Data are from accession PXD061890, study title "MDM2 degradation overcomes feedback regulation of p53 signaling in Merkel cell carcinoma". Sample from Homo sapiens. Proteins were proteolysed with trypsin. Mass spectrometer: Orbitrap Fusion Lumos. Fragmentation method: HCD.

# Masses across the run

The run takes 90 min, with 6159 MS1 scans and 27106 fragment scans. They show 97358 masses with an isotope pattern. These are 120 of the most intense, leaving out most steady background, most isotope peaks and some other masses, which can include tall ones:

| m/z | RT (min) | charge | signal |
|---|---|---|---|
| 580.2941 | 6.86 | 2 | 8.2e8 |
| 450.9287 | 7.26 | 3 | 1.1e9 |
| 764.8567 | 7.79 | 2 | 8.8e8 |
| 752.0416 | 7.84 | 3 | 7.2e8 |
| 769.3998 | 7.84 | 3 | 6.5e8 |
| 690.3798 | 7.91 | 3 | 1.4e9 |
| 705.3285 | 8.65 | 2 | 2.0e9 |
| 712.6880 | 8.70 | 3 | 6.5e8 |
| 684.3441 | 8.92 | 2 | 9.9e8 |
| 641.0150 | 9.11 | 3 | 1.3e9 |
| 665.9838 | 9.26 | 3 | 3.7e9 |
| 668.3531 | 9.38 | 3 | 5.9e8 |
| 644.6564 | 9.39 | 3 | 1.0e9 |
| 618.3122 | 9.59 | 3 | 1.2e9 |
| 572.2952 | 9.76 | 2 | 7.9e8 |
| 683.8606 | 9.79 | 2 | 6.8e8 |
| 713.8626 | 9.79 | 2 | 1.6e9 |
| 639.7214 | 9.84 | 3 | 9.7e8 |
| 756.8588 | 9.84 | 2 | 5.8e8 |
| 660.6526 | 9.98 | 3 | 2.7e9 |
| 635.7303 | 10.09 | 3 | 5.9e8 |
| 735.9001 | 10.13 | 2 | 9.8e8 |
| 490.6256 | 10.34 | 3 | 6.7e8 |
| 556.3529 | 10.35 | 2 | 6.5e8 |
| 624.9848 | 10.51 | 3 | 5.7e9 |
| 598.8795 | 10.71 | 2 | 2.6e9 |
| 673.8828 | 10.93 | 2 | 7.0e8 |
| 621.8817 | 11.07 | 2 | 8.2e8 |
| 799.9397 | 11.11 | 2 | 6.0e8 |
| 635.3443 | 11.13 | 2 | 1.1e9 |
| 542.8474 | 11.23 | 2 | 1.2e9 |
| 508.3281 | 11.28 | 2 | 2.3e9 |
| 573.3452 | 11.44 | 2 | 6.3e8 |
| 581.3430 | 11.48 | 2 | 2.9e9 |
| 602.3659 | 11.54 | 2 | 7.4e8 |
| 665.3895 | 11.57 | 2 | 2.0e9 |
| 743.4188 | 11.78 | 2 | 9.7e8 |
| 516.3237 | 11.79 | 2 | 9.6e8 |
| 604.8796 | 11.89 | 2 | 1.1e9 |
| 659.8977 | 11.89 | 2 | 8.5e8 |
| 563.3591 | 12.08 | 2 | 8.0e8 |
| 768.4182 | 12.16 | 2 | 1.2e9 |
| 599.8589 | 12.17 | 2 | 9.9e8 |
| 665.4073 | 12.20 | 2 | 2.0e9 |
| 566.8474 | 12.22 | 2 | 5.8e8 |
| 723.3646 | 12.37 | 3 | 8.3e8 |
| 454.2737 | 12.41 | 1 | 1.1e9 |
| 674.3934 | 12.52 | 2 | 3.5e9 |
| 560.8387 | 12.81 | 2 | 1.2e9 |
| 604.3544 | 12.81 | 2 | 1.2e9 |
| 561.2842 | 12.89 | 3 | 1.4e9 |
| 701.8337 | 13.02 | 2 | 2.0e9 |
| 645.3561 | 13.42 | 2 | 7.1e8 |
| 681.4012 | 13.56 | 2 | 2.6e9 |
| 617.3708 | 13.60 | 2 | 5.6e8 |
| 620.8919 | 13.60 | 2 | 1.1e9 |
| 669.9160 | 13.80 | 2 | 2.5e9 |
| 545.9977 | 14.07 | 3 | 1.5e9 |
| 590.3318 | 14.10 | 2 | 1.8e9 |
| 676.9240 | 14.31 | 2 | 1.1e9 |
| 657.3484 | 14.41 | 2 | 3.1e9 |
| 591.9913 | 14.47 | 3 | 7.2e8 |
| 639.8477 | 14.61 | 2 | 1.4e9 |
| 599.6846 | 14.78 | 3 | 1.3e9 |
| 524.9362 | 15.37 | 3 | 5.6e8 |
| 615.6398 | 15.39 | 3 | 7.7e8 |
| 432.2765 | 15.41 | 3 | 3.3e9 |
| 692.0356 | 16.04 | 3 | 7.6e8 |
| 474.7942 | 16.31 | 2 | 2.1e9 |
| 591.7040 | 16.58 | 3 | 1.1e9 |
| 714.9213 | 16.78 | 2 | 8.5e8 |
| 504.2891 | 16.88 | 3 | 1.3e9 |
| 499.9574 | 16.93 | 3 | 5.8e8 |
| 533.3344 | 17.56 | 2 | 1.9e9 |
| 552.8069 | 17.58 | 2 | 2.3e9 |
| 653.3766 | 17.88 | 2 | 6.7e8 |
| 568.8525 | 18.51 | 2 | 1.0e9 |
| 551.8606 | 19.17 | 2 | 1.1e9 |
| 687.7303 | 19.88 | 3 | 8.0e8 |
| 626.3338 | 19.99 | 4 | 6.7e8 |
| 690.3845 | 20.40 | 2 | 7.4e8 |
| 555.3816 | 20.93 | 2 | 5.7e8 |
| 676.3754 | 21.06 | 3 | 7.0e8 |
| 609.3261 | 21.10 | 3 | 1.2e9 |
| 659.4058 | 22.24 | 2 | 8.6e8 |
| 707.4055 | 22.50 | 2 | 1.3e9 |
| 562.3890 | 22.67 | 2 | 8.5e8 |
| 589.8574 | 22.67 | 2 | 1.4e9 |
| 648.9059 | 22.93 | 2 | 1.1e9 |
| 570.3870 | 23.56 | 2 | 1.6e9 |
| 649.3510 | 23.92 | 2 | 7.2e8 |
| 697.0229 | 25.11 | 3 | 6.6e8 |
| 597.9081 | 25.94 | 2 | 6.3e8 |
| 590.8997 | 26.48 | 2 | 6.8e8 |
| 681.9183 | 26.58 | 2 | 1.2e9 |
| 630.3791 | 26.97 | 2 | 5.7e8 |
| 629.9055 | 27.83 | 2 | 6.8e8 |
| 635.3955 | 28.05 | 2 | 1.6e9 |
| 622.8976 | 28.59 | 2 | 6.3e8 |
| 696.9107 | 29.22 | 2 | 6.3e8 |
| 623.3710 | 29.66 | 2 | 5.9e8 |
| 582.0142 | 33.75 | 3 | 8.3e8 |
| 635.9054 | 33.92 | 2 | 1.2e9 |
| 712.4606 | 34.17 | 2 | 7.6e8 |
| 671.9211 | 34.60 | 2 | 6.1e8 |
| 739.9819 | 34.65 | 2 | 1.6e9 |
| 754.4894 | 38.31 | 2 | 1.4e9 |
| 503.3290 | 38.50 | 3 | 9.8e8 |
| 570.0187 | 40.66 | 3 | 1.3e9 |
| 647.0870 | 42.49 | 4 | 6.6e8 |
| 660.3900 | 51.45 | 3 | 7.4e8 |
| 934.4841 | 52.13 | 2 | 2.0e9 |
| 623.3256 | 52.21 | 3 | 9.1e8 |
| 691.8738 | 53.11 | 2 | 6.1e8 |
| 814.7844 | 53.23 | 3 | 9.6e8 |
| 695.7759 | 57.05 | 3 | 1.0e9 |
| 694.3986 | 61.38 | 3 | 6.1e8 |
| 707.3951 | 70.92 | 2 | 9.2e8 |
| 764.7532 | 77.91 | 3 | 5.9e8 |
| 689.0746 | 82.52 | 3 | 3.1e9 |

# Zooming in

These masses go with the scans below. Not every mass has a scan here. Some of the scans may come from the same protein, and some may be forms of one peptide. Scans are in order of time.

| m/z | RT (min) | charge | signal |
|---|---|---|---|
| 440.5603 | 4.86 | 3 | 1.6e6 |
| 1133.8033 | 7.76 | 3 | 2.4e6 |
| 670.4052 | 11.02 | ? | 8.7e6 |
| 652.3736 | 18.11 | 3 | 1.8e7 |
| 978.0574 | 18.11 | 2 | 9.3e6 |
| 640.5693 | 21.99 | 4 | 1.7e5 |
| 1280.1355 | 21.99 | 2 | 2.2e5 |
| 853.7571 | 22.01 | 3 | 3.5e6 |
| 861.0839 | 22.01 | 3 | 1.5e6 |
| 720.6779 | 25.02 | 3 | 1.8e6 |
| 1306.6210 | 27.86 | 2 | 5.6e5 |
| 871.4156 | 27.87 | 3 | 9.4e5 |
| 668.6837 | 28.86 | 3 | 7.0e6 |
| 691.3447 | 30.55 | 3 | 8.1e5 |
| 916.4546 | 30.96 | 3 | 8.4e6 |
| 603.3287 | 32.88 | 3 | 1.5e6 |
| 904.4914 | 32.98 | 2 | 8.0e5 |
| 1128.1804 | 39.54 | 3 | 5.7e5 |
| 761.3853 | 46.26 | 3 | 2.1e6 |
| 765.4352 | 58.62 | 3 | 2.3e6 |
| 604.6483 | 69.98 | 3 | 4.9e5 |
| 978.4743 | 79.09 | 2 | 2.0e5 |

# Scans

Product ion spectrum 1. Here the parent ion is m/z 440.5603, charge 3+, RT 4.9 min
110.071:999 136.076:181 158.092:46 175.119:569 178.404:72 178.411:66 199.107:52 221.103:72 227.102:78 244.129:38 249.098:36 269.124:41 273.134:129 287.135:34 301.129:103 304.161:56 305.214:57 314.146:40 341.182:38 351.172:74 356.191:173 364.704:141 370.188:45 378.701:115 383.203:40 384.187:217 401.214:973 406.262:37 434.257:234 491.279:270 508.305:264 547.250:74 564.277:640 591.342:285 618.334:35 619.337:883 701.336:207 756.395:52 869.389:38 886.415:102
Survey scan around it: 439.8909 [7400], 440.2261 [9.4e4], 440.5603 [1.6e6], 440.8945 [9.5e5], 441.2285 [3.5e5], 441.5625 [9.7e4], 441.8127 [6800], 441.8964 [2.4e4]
Fragment assignments:
110.07: imm(H)
401.21: y3
619.34: b3
564.28: y4
175.12: y1
591.34: a3
491.28: b2
434.26: b1
384.19: y3-NH3
701.34: y5
136.08: imm(Y)
273.13: int HY-CO
378.70: b4^2
301.13: int HY
886.42: y7
227.10: int PE
351.17: y5^2
547.25: y4-NH3
305.21: tag ion
304.16: y2
756.40: b4
199.11: int PE-CO
158.09: y1-NH3
370.19: b4-NH3^2
383.20: y3-H2O
869.39: y7-NH3
406.26: a1
287.14: y2-NH3
Interpretation: (+304.21)-EGQHYPER, probability 99%
Source protein: Scaffold attachment factor B1 (SAFB, Q15424)

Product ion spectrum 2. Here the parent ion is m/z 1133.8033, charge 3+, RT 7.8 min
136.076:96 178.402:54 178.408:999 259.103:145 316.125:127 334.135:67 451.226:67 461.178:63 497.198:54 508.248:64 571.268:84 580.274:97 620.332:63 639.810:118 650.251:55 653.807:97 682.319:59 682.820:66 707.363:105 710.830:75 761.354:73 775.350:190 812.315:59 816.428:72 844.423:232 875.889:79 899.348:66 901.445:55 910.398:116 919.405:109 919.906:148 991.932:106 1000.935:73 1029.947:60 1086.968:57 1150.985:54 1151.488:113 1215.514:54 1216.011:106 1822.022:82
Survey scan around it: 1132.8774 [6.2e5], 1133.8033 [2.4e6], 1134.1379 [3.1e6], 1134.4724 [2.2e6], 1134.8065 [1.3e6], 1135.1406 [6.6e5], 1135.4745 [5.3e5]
Fragment assignments:
844.42: b7
775.35: b16^2
919.91: b20^2 13C
259.10: y4-H2O
316.13: y5-H2O
910.40: b20-H2O^2
1151.49: b25^2 13C
919.41: b20^2
991.93: b21-H2O^2
1216.01: b26^2 13C
707.36: b6
580.27: b12^2
653.81: b13^2
136.08: imm(Y)
571.27: b12-H2O^2
875.89: b19^2
710.83: b15^2
1000.94: b21^2
816.43: a7
334.14: y5
451.23: b8^2
682.82: b14^2 13C
899.35: y12
508.25: b10^2
620.33: b5
682.32: b14^2
812.32: y11
901.45: b8
650.25: y9-H2O
1215.51: b26^2
1150.99: b25^2
497.20: y6
Interpretation: (+304.21)-GGSGGSHGGGSGFGGESGGSYGGGEEASGSGGGYGGGSG, probability 99%
Source protein: Keratin, type I cytoskeletal 9 (KRT9, P35527) (or a close relative)

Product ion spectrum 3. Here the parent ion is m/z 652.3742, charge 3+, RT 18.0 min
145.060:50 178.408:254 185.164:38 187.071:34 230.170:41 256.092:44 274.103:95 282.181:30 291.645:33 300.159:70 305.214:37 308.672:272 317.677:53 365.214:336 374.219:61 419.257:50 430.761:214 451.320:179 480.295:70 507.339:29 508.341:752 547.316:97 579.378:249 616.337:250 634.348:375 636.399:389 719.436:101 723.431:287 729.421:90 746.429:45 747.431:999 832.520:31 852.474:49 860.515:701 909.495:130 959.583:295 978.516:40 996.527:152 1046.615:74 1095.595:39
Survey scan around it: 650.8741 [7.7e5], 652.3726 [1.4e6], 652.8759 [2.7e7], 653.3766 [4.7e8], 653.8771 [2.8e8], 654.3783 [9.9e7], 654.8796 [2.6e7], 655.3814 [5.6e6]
Fragment assignments:
747.43: b4
508.34: y2
860.52: b5
636.40: y4
634.35: b3
959.58: b6
723.43: y5
616.34: b3-H2O
579.38: y3
451.32: y1
996.53: y8
909.50: y7
719.44: a4
547.32: b2
274.10: int SGE
729.42: b4-H2O
1046.62: b7
419.26: b1
145.06: int SG
852.47: y6
256.09: int SGE-H2O
978.52: y8-H2O
1095.60: y9
305.21: tag ion
187.07: int GE
832.52: a5
Interpretation: (+304.21)-NQSIIVSGESGAGK(+304.21), probability 99%
Source protein: Unconventional myosin-Va (MYO5A, Q9Y4I1) (or a close relative)

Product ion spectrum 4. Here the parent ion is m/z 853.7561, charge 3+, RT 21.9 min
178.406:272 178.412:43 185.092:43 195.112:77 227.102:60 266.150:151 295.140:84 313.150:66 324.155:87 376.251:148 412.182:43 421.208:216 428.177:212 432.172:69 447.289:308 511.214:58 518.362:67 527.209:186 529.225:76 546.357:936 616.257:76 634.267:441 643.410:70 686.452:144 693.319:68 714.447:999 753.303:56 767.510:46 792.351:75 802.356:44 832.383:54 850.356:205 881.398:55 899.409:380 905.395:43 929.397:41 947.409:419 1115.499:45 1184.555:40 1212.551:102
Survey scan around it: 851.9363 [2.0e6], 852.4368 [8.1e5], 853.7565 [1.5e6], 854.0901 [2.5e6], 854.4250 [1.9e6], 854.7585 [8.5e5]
Fragment assignments:
714.45: b5
546.36: b3
634.27: y6
899.41: y9
447.29: b2
421.21: int PPPE
428.18: int PSQD
527.21: int PEGQD
266.15: int PAP
376.25: b1
686.45: a5
324.16: int PPE
295.14: int PSQ-H2O
195.11: int PP
529.23: int PSQDT
616.26: y6-H2O
643.41: b4
432.17: y4-H2O
518.36: a3
313.15: int PSQ
227.10: int PE
881.40: y9-H2O
802.36: y8
185.09: int PS
412.18: int PEGQ
Interpretation: (+304.21)-AAVPAPPPEPEGQDPPAPSQDTS, probability 90%
Source protein: Biorientation of chromosomes in cell division protein 1 (BOD1, Q96IK1)

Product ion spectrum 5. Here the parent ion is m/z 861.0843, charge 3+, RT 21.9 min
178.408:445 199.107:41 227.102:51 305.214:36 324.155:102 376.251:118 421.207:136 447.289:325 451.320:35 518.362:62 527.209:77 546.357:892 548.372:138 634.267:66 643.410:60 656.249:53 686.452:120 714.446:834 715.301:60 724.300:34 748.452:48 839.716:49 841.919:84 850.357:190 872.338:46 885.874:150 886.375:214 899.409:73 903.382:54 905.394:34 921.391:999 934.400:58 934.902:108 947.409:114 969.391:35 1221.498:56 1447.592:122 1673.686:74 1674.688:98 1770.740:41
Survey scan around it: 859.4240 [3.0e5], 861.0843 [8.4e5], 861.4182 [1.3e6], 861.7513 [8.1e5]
Compared with scan 4, this peptide measures about 21.98 Da heavier. Recurring here: that scan's b1, b2, b3, b4, b5, y6 and y9.
Fragment assignments:
546.36: b3
714.45: b5
447.29: b2
421.21: int PPPE
1447.59: y14
686.45: a5
376.25: b1
324.16: int PPE
1674.69: y16 13C
1673.69: y16
899.41: y9
634.27: y6
518.36: a3
643.41: b4
1221.50: y12
227.10: int PE
1770.74: y17
199.11: int PE-CO
305.21: tag ion
Interpretation: (+304.21)-AAVPAPPPEPEGQDPPAPSQDTS + a sodium ion in place of a proton (+21.982 Da) (site open), probability 90%
Source protein: Biorientation of chromosomes in cell division protein 1 (BOD1, Q96IK1)

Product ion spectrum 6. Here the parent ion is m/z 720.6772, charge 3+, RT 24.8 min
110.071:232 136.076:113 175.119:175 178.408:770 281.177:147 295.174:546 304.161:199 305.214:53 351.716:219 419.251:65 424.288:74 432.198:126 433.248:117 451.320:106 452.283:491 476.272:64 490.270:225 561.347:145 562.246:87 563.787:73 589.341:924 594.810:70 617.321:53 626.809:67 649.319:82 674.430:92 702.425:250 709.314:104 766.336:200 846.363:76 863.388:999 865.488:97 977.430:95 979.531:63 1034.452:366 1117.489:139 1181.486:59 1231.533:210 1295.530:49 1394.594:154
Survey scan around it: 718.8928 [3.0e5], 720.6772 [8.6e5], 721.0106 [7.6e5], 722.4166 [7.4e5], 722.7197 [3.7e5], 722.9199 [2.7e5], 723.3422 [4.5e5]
Fragment assignments:
863.39: y7
589.34: b2
295.17: b2^2
452.28: b1
1034.45: y9
702.43: b3
110.07: imm(H)
490.27: b5^2
351.72: b3^2
1231.53: y11-CH4SO
766.34: y6
304.16: y2
175.12: y1
1394.59: y12-CH4SO
561.35: a2
1117.49: y10-CH4SO
432.20: y7^2
433.25: b4^2
136.08: imm(Y)
709.31: y5
865.49: b4
977.43: y8
674.43: a3
562.25: y4
649.32: b8^2
846.36: y7-NH3
424.29: a1
563.79: b6^2
979.53: b5
1181.49: y10
305.21: tag ion
1295.53: y11
Interpretation: (+304.21)-FHIYNM(+15.99)GNPGFEEER, probability 99%
Source protein: G protein-coupled receptor kinase 5 (GRK5, P34947)

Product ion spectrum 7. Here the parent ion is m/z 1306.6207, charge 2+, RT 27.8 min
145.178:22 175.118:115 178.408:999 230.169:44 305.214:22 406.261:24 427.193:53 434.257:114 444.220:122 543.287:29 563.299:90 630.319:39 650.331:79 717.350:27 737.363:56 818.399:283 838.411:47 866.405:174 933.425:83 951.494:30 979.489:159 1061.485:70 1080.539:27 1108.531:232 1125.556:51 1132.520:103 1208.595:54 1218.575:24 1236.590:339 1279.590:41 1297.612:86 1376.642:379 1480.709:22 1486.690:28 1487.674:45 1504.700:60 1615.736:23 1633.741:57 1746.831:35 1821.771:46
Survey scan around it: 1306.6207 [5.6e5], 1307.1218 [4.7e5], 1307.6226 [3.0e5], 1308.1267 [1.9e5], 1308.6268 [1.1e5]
Fragment assignments:
1376.64: y13
1236.59: b8
818.40: y8
1108.53: b7
866.41: b5
979.49: b6
444.22: y4
175.12: y1
434.26: b1
1132.52: y11
563.30: b2
1297.61: prec-H2O^2
933.43: y9
650.33: b3
1061.49: y10
1504.70: y14
1633.74: y15
737.36: b4
1208.60: a8
427.19: y4-NH3
838.41: a5
1487.67: y14-NH3
1279.59: y12
630.32: y6
1746.83: y16
951.49: a6
543.29: y5
1486.69: y14-H2O
717.35: y7
1080.54: a7
406.26: a1
1218.58: b8-H2O
1615.74: y15-H2O
1480.71: b10
305.21: tag ion
Interpretation: (+304.21)-EESSELEQPFAQDTSSVGPDR, probability 99%
Source protein: Scaffold attachment factor B1 (SAFB, Q15424) (or a close relative)

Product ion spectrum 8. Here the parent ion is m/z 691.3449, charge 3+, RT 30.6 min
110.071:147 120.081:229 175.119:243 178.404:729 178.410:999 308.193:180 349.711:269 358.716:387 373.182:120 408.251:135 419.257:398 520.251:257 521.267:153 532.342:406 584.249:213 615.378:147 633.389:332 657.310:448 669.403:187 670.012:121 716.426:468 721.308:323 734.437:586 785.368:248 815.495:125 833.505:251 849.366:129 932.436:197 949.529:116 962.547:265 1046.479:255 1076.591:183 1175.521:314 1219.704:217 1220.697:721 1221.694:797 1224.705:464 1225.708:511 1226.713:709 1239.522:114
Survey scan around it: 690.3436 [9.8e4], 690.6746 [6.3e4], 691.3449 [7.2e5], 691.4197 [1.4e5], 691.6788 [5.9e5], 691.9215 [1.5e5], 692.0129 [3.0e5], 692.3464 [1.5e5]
Fragment assignments:
734.44: b4
716.43: b4-H2O
657.31: y5-CH4SO
532.34: b2
419.26: b1
633.39: b3
721.31: y5
1175.52: y9-CH4SO
962.55: b6
520.25: y4-CH4SO
1046.48: y8-CH4SO
833.51: b5
785.37: y6-CH4SO
175.12: y1
120.08: imm(F)
584.25: y4
932.44: y7-CH4SO
1076.59: b7
615.38: b3-H2O
110.07: imm(H)
849.37: y6
815.50: b5-H2O
670.01: prec-CH4SO^3
373.18: y3-CH4SO
1239.52: y9
Interpretation: (+304.21)-NITTVENFQHFM(+15.99)DR, probability 99%
Source protein: Ubiquitin-like modifier-activating enzyme 5 (UBA5, Q9GZZ9)

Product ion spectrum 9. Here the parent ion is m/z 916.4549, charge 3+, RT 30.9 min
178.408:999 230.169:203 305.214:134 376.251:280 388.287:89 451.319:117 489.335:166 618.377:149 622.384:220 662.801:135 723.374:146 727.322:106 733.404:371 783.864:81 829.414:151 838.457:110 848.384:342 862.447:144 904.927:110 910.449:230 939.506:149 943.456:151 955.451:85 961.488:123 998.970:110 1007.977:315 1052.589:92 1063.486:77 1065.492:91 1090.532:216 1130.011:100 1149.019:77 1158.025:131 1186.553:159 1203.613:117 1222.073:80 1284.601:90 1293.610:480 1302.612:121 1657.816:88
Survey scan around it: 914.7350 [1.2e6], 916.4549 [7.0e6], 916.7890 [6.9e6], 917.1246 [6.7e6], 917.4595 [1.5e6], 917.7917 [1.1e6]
Fragment assignments: none
Interpretation: none found

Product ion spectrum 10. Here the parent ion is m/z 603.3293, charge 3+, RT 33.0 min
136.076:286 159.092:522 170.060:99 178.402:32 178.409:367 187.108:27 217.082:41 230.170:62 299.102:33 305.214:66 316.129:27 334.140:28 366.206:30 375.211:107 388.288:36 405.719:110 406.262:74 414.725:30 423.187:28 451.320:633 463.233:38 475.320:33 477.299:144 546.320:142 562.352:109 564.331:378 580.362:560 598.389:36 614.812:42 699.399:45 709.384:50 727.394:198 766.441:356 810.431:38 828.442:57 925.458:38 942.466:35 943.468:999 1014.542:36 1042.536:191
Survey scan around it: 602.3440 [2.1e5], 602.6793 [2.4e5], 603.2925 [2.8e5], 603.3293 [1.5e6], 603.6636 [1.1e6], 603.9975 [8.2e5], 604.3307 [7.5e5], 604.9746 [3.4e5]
Fragment assignments:
943.47: b6
451.32: y1
580.36: y2
159.09: imm(W)
564.33: b3
766.44: y3
136.08: imm(Y)
727.39: b4
1042.54: b7
477.30: b2
546.32: b3-H2O
562.35: y2-H2O
375.21: y3-NH3^2
406.26: b1
305.21: tag ion
828.44: b5
709.38: b4-H2O
699.40: a4
217.08: int TD
810.43: b5-H2O
925.46: b6-H2O
1014.54: a7
423.19: int ASYT
316.13: int WE
Interpretation: (+304.21)-TASYTDVWEK(+304.21), probability 99%
Source protein: Glycosyltransferase 8 domain-containing protein 1 (GLT8D1, Q68CQ7)

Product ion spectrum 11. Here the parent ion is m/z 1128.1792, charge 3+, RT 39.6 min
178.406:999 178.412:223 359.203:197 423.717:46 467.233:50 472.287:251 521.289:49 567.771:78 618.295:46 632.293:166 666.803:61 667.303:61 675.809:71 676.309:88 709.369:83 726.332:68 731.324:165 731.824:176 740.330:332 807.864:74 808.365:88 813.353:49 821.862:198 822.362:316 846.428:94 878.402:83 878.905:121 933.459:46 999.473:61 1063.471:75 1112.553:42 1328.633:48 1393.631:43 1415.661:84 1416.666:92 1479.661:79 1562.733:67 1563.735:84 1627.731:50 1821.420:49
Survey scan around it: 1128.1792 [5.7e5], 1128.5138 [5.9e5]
Fragment assignments:
740.33: b11^2
822.36: b12^2 13C
472.29: y4
821.86: b12^2
359.20: y3
731.82: b11-H2O^2 13C
632.29: b9^2
731.32: b11-H2O^2
878.91: b13^2 13C
846.43: b5
1416.67: y13-CH4SO 13C
676.31: b10^2 13C
1415.66: y13-CH4SO
1563.74: y14-CH4SO 13C
709.37: b4
878.40: b13^2
1479.66: b11
567.77: b8^2
1063.47: y9
675.81: b10^2
1562.73: y14-CH4SO
999.47: y9-CH4SO
667.30: b10-H2O^2 13C
666.80: b10-H2O^2
467.23: b6^2
521.29: b2
813.35: b12-NH3^2
1328.63: y12-CH4SO
933.46: b6
423.72: b5^2
1112.55: y10-CH4SO
Interpretation: (+304.21)-TDSTHSSNESEYIFSSEIAEM(+15.99)EDIPSR selected as M+1, probability 99%
Source protein: Unconventional myosin-Va (MYO5A, Q9Y4I1)

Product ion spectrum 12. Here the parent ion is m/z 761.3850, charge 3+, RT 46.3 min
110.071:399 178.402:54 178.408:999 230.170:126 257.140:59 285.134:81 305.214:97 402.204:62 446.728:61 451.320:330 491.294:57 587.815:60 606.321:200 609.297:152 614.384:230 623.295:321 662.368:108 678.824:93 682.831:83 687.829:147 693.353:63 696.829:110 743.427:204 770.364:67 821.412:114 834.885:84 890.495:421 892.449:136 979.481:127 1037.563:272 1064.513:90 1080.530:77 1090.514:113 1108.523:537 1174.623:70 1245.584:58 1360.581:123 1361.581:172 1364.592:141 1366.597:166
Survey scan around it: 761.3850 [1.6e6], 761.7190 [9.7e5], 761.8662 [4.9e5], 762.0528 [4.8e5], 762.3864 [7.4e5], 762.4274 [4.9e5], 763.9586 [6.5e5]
Fragment assignments:
1108.52: b7
890.50: y4
110.07: imm(H)
451.32: y1
623.30: b8^2
1037.56: y5
614.38: y2
743.43: y3
606.32: b2
687.83: b9-H2O^2
892.45: b5
979.48: b6
821.41: b4
1090.51: b7-H2O
696.83: b9^2
305.21: tag ion
834.89: b11^2
285.13: int HF
1080.53: a7
1174.62: y6
770.36: b10^2
693.35: b3
587.82: y6^2
257.14: int HF-CO
1245.58: b8
491.29: b1
Interpretation: (+304.21)-WDSQASEHFFEYK(+304.21), probability 99%
Source protein: Chitinase domain-containing protein 1 (CHID1, Q9BWS9)

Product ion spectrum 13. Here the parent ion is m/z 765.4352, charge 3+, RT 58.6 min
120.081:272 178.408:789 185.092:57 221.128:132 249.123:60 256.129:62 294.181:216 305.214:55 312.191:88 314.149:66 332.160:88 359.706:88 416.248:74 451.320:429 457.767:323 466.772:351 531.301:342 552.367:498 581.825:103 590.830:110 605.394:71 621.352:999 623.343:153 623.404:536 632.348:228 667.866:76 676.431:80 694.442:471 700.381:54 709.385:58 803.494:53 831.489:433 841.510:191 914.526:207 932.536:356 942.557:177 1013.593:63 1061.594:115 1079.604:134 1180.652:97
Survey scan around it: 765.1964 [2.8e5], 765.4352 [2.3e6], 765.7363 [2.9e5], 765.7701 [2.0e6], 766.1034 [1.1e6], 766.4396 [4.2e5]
Fragment assignments:
621.35: b3
623.40: y3
552.37: y2
694.44: y4
831.49: b5
451.32: y1
932.54: b6
120.08: imm(F)
294.18: int PLT-H2O
914.53: b6-H2O
841.51: y5
942.56: y6
1079.60: b7
221.13: int TF-CO
1061.59: b7-H2O
1180.65: b8
312.19: int PLT
676.43: y4-H2O
605.39: y3-H2O
1013.59: y7
249.12: int TF
305.21: tag ion
803.49: a5
Interpretation: (+304.21)-STQPLTFTTATFAATK(+304.21), probability 99%
Source protein: Protein Tob1 (TOB1, P50616)

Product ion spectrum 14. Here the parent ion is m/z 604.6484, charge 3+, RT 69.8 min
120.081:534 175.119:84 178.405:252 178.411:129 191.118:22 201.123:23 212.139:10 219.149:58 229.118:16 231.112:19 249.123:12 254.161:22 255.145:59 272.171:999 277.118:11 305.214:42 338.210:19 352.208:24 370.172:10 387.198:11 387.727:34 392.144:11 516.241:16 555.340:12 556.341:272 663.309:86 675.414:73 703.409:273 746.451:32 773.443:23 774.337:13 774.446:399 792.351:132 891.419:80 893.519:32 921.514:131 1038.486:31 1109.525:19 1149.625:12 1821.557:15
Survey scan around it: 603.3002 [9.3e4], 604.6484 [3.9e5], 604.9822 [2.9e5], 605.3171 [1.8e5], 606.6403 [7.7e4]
Fragment assignments: none
Interpretation: unidentified

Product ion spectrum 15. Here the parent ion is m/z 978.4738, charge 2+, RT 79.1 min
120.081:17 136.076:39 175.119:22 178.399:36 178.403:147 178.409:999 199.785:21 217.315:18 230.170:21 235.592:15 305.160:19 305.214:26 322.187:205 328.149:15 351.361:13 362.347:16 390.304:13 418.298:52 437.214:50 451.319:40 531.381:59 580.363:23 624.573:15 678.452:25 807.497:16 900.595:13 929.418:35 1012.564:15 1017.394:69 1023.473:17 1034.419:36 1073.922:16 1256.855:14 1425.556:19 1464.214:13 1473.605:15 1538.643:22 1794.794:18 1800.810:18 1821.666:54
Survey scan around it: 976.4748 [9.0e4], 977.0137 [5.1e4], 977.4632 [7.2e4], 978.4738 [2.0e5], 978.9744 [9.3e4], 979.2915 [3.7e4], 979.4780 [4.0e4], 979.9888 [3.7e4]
Fragment assignments:
322.19: y2
1017.39: y7-NH3
531.38: b2
418.30: b1
437.21: y3
136.08: imm(Y)
1034.42: y7
305.21: tag ion
678.45: b3
1538.64: y11
175.12: y1
1425.56: y10
305.16: y2-NH3
120.08: imm(F)
807.50: b4
390.30: a1
Interpretation: (+304.21)-LLFEDW(+31.99)TYDDFR, probability 85%
Source protein: Chitinase domain-containing protein 1 (CHID1, Q9BWS9)

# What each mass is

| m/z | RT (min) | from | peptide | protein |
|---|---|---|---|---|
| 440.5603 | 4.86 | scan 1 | (+304.21)-EGQHYPER | SAFB |
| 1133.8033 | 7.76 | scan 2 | (+304.21)-GGSGGSHGGGSGFGGESGGSYGGGEEASGSGGGYGGGSG | KRT9 (or a close relative) |
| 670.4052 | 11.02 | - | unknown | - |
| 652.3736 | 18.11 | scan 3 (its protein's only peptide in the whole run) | (+304.21)-NQSIIVSGESGAGK(+304.21) | MYO5A (or a close relative) (rests on one peptide) |
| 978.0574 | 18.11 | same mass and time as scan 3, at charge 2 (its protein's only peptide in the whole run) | (+304.21)-NQSIIVSGESGAGK(+304.21) | MYO5A (or a close relative) (rests on one peptide) |
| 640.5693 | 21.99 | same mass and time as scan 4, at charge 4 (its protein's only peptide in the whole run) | (+304.21)-AAVPAPPPEPEGQDPPAPSQDTS | BOD1 (rests on one peptide) |
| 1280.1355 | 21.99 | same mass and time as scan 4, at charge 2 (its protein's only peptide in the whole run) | (+304.21)-AAVPAPPPEPEGQDPPAPSQDTS | BOD1 (rests on one peptide) |
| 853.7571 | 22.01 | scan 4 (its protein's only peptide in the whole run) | (+304.21)-AAVPAPPPEPEGQDPPAPSQDTS | BOD1 (rests on one peptide) |
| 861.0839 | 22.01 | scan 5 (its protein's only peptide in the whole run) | (+304.21)-AAVPAPPPEPEGQDPPAPSQDTS, carrying a sodium ion in place of a proton (+21.982 Da) at an undetermined site | BOD1 (rests on one peptide) |
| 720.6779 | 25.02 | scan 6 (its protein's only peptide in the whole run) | (+304.21)-FHIYNM(+15.99)GNPGFEEER | GRK5 (rests on one peptide) |
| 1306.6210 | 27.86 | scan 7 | (+304.21)-EESSELEQPFAQDTSSVGPDR | SAFB (or a close relative) |
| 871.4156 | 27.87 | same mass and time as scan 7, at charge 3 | (+304.21)-EESSELEQPFAQDTSSVGPDR | SAFB (or a close relative) |
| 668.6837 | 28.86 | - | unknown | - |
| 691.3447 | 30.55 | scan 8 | (+304.21)-NITTVENFQHFM(+15.99)DR | UBA5 |
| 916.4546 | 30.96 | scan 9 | unknown | - |
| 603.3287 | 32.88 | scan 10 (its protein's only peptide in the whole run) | (+304.21)-TASYTDVWEK(+304.21) | GLT8D1 (rests on one peptide) |
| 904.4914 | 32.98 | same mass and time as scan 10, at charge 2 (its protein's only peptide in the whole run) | (+304.21)-TASYTDVWEK(+304.21) | GLT8D1 (rests on one peptide) |
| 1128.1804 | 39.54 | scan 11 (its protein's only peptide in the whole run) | (+304.21)-TDSTHSSNESEYIFSSEIAEM(+15.99)EDIPSR selected as M+1 | MYO5A (rests on one peptide) |
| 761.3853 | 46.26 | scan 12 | (+304.21)-WDSQASEHFFEYK(+304.21) | CHID1 |
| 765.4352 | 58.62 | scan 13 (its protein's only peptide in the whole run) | (+304.21)-STQPLTFTTATFAATK(+304.21) | TOB1 (rests on one peptide) |
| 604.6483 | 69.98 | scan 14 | unknown | - |
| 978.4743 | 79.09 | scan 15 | (+304.21)-LLFEDW(+31.99)TYDDFR | CHID1 |

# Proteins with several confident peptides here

- Scans 1 and 7: 2 peptides of Scaffold attachment factor B1 (SAFB, Q15424). These scans cover residues 232-252 and 776-783 of its 915 residues. 1 of the peptides could also come from a close relative.
- Scans 3 and 11: 2 peptides of Unconventional myosin-Va (MYO5A, Q9Y4I1). These scans cover residues 156-169 and 1113-1139 of its 1855 residues. 1 of the peptides could also come from a close relative.
- Scans 12 and 15: 2 peptides of Chitinase domain-containing protein 1 (CHID1, Q9BWS9). These scans cover residues 150-161 and 334-346 of its 393 residues.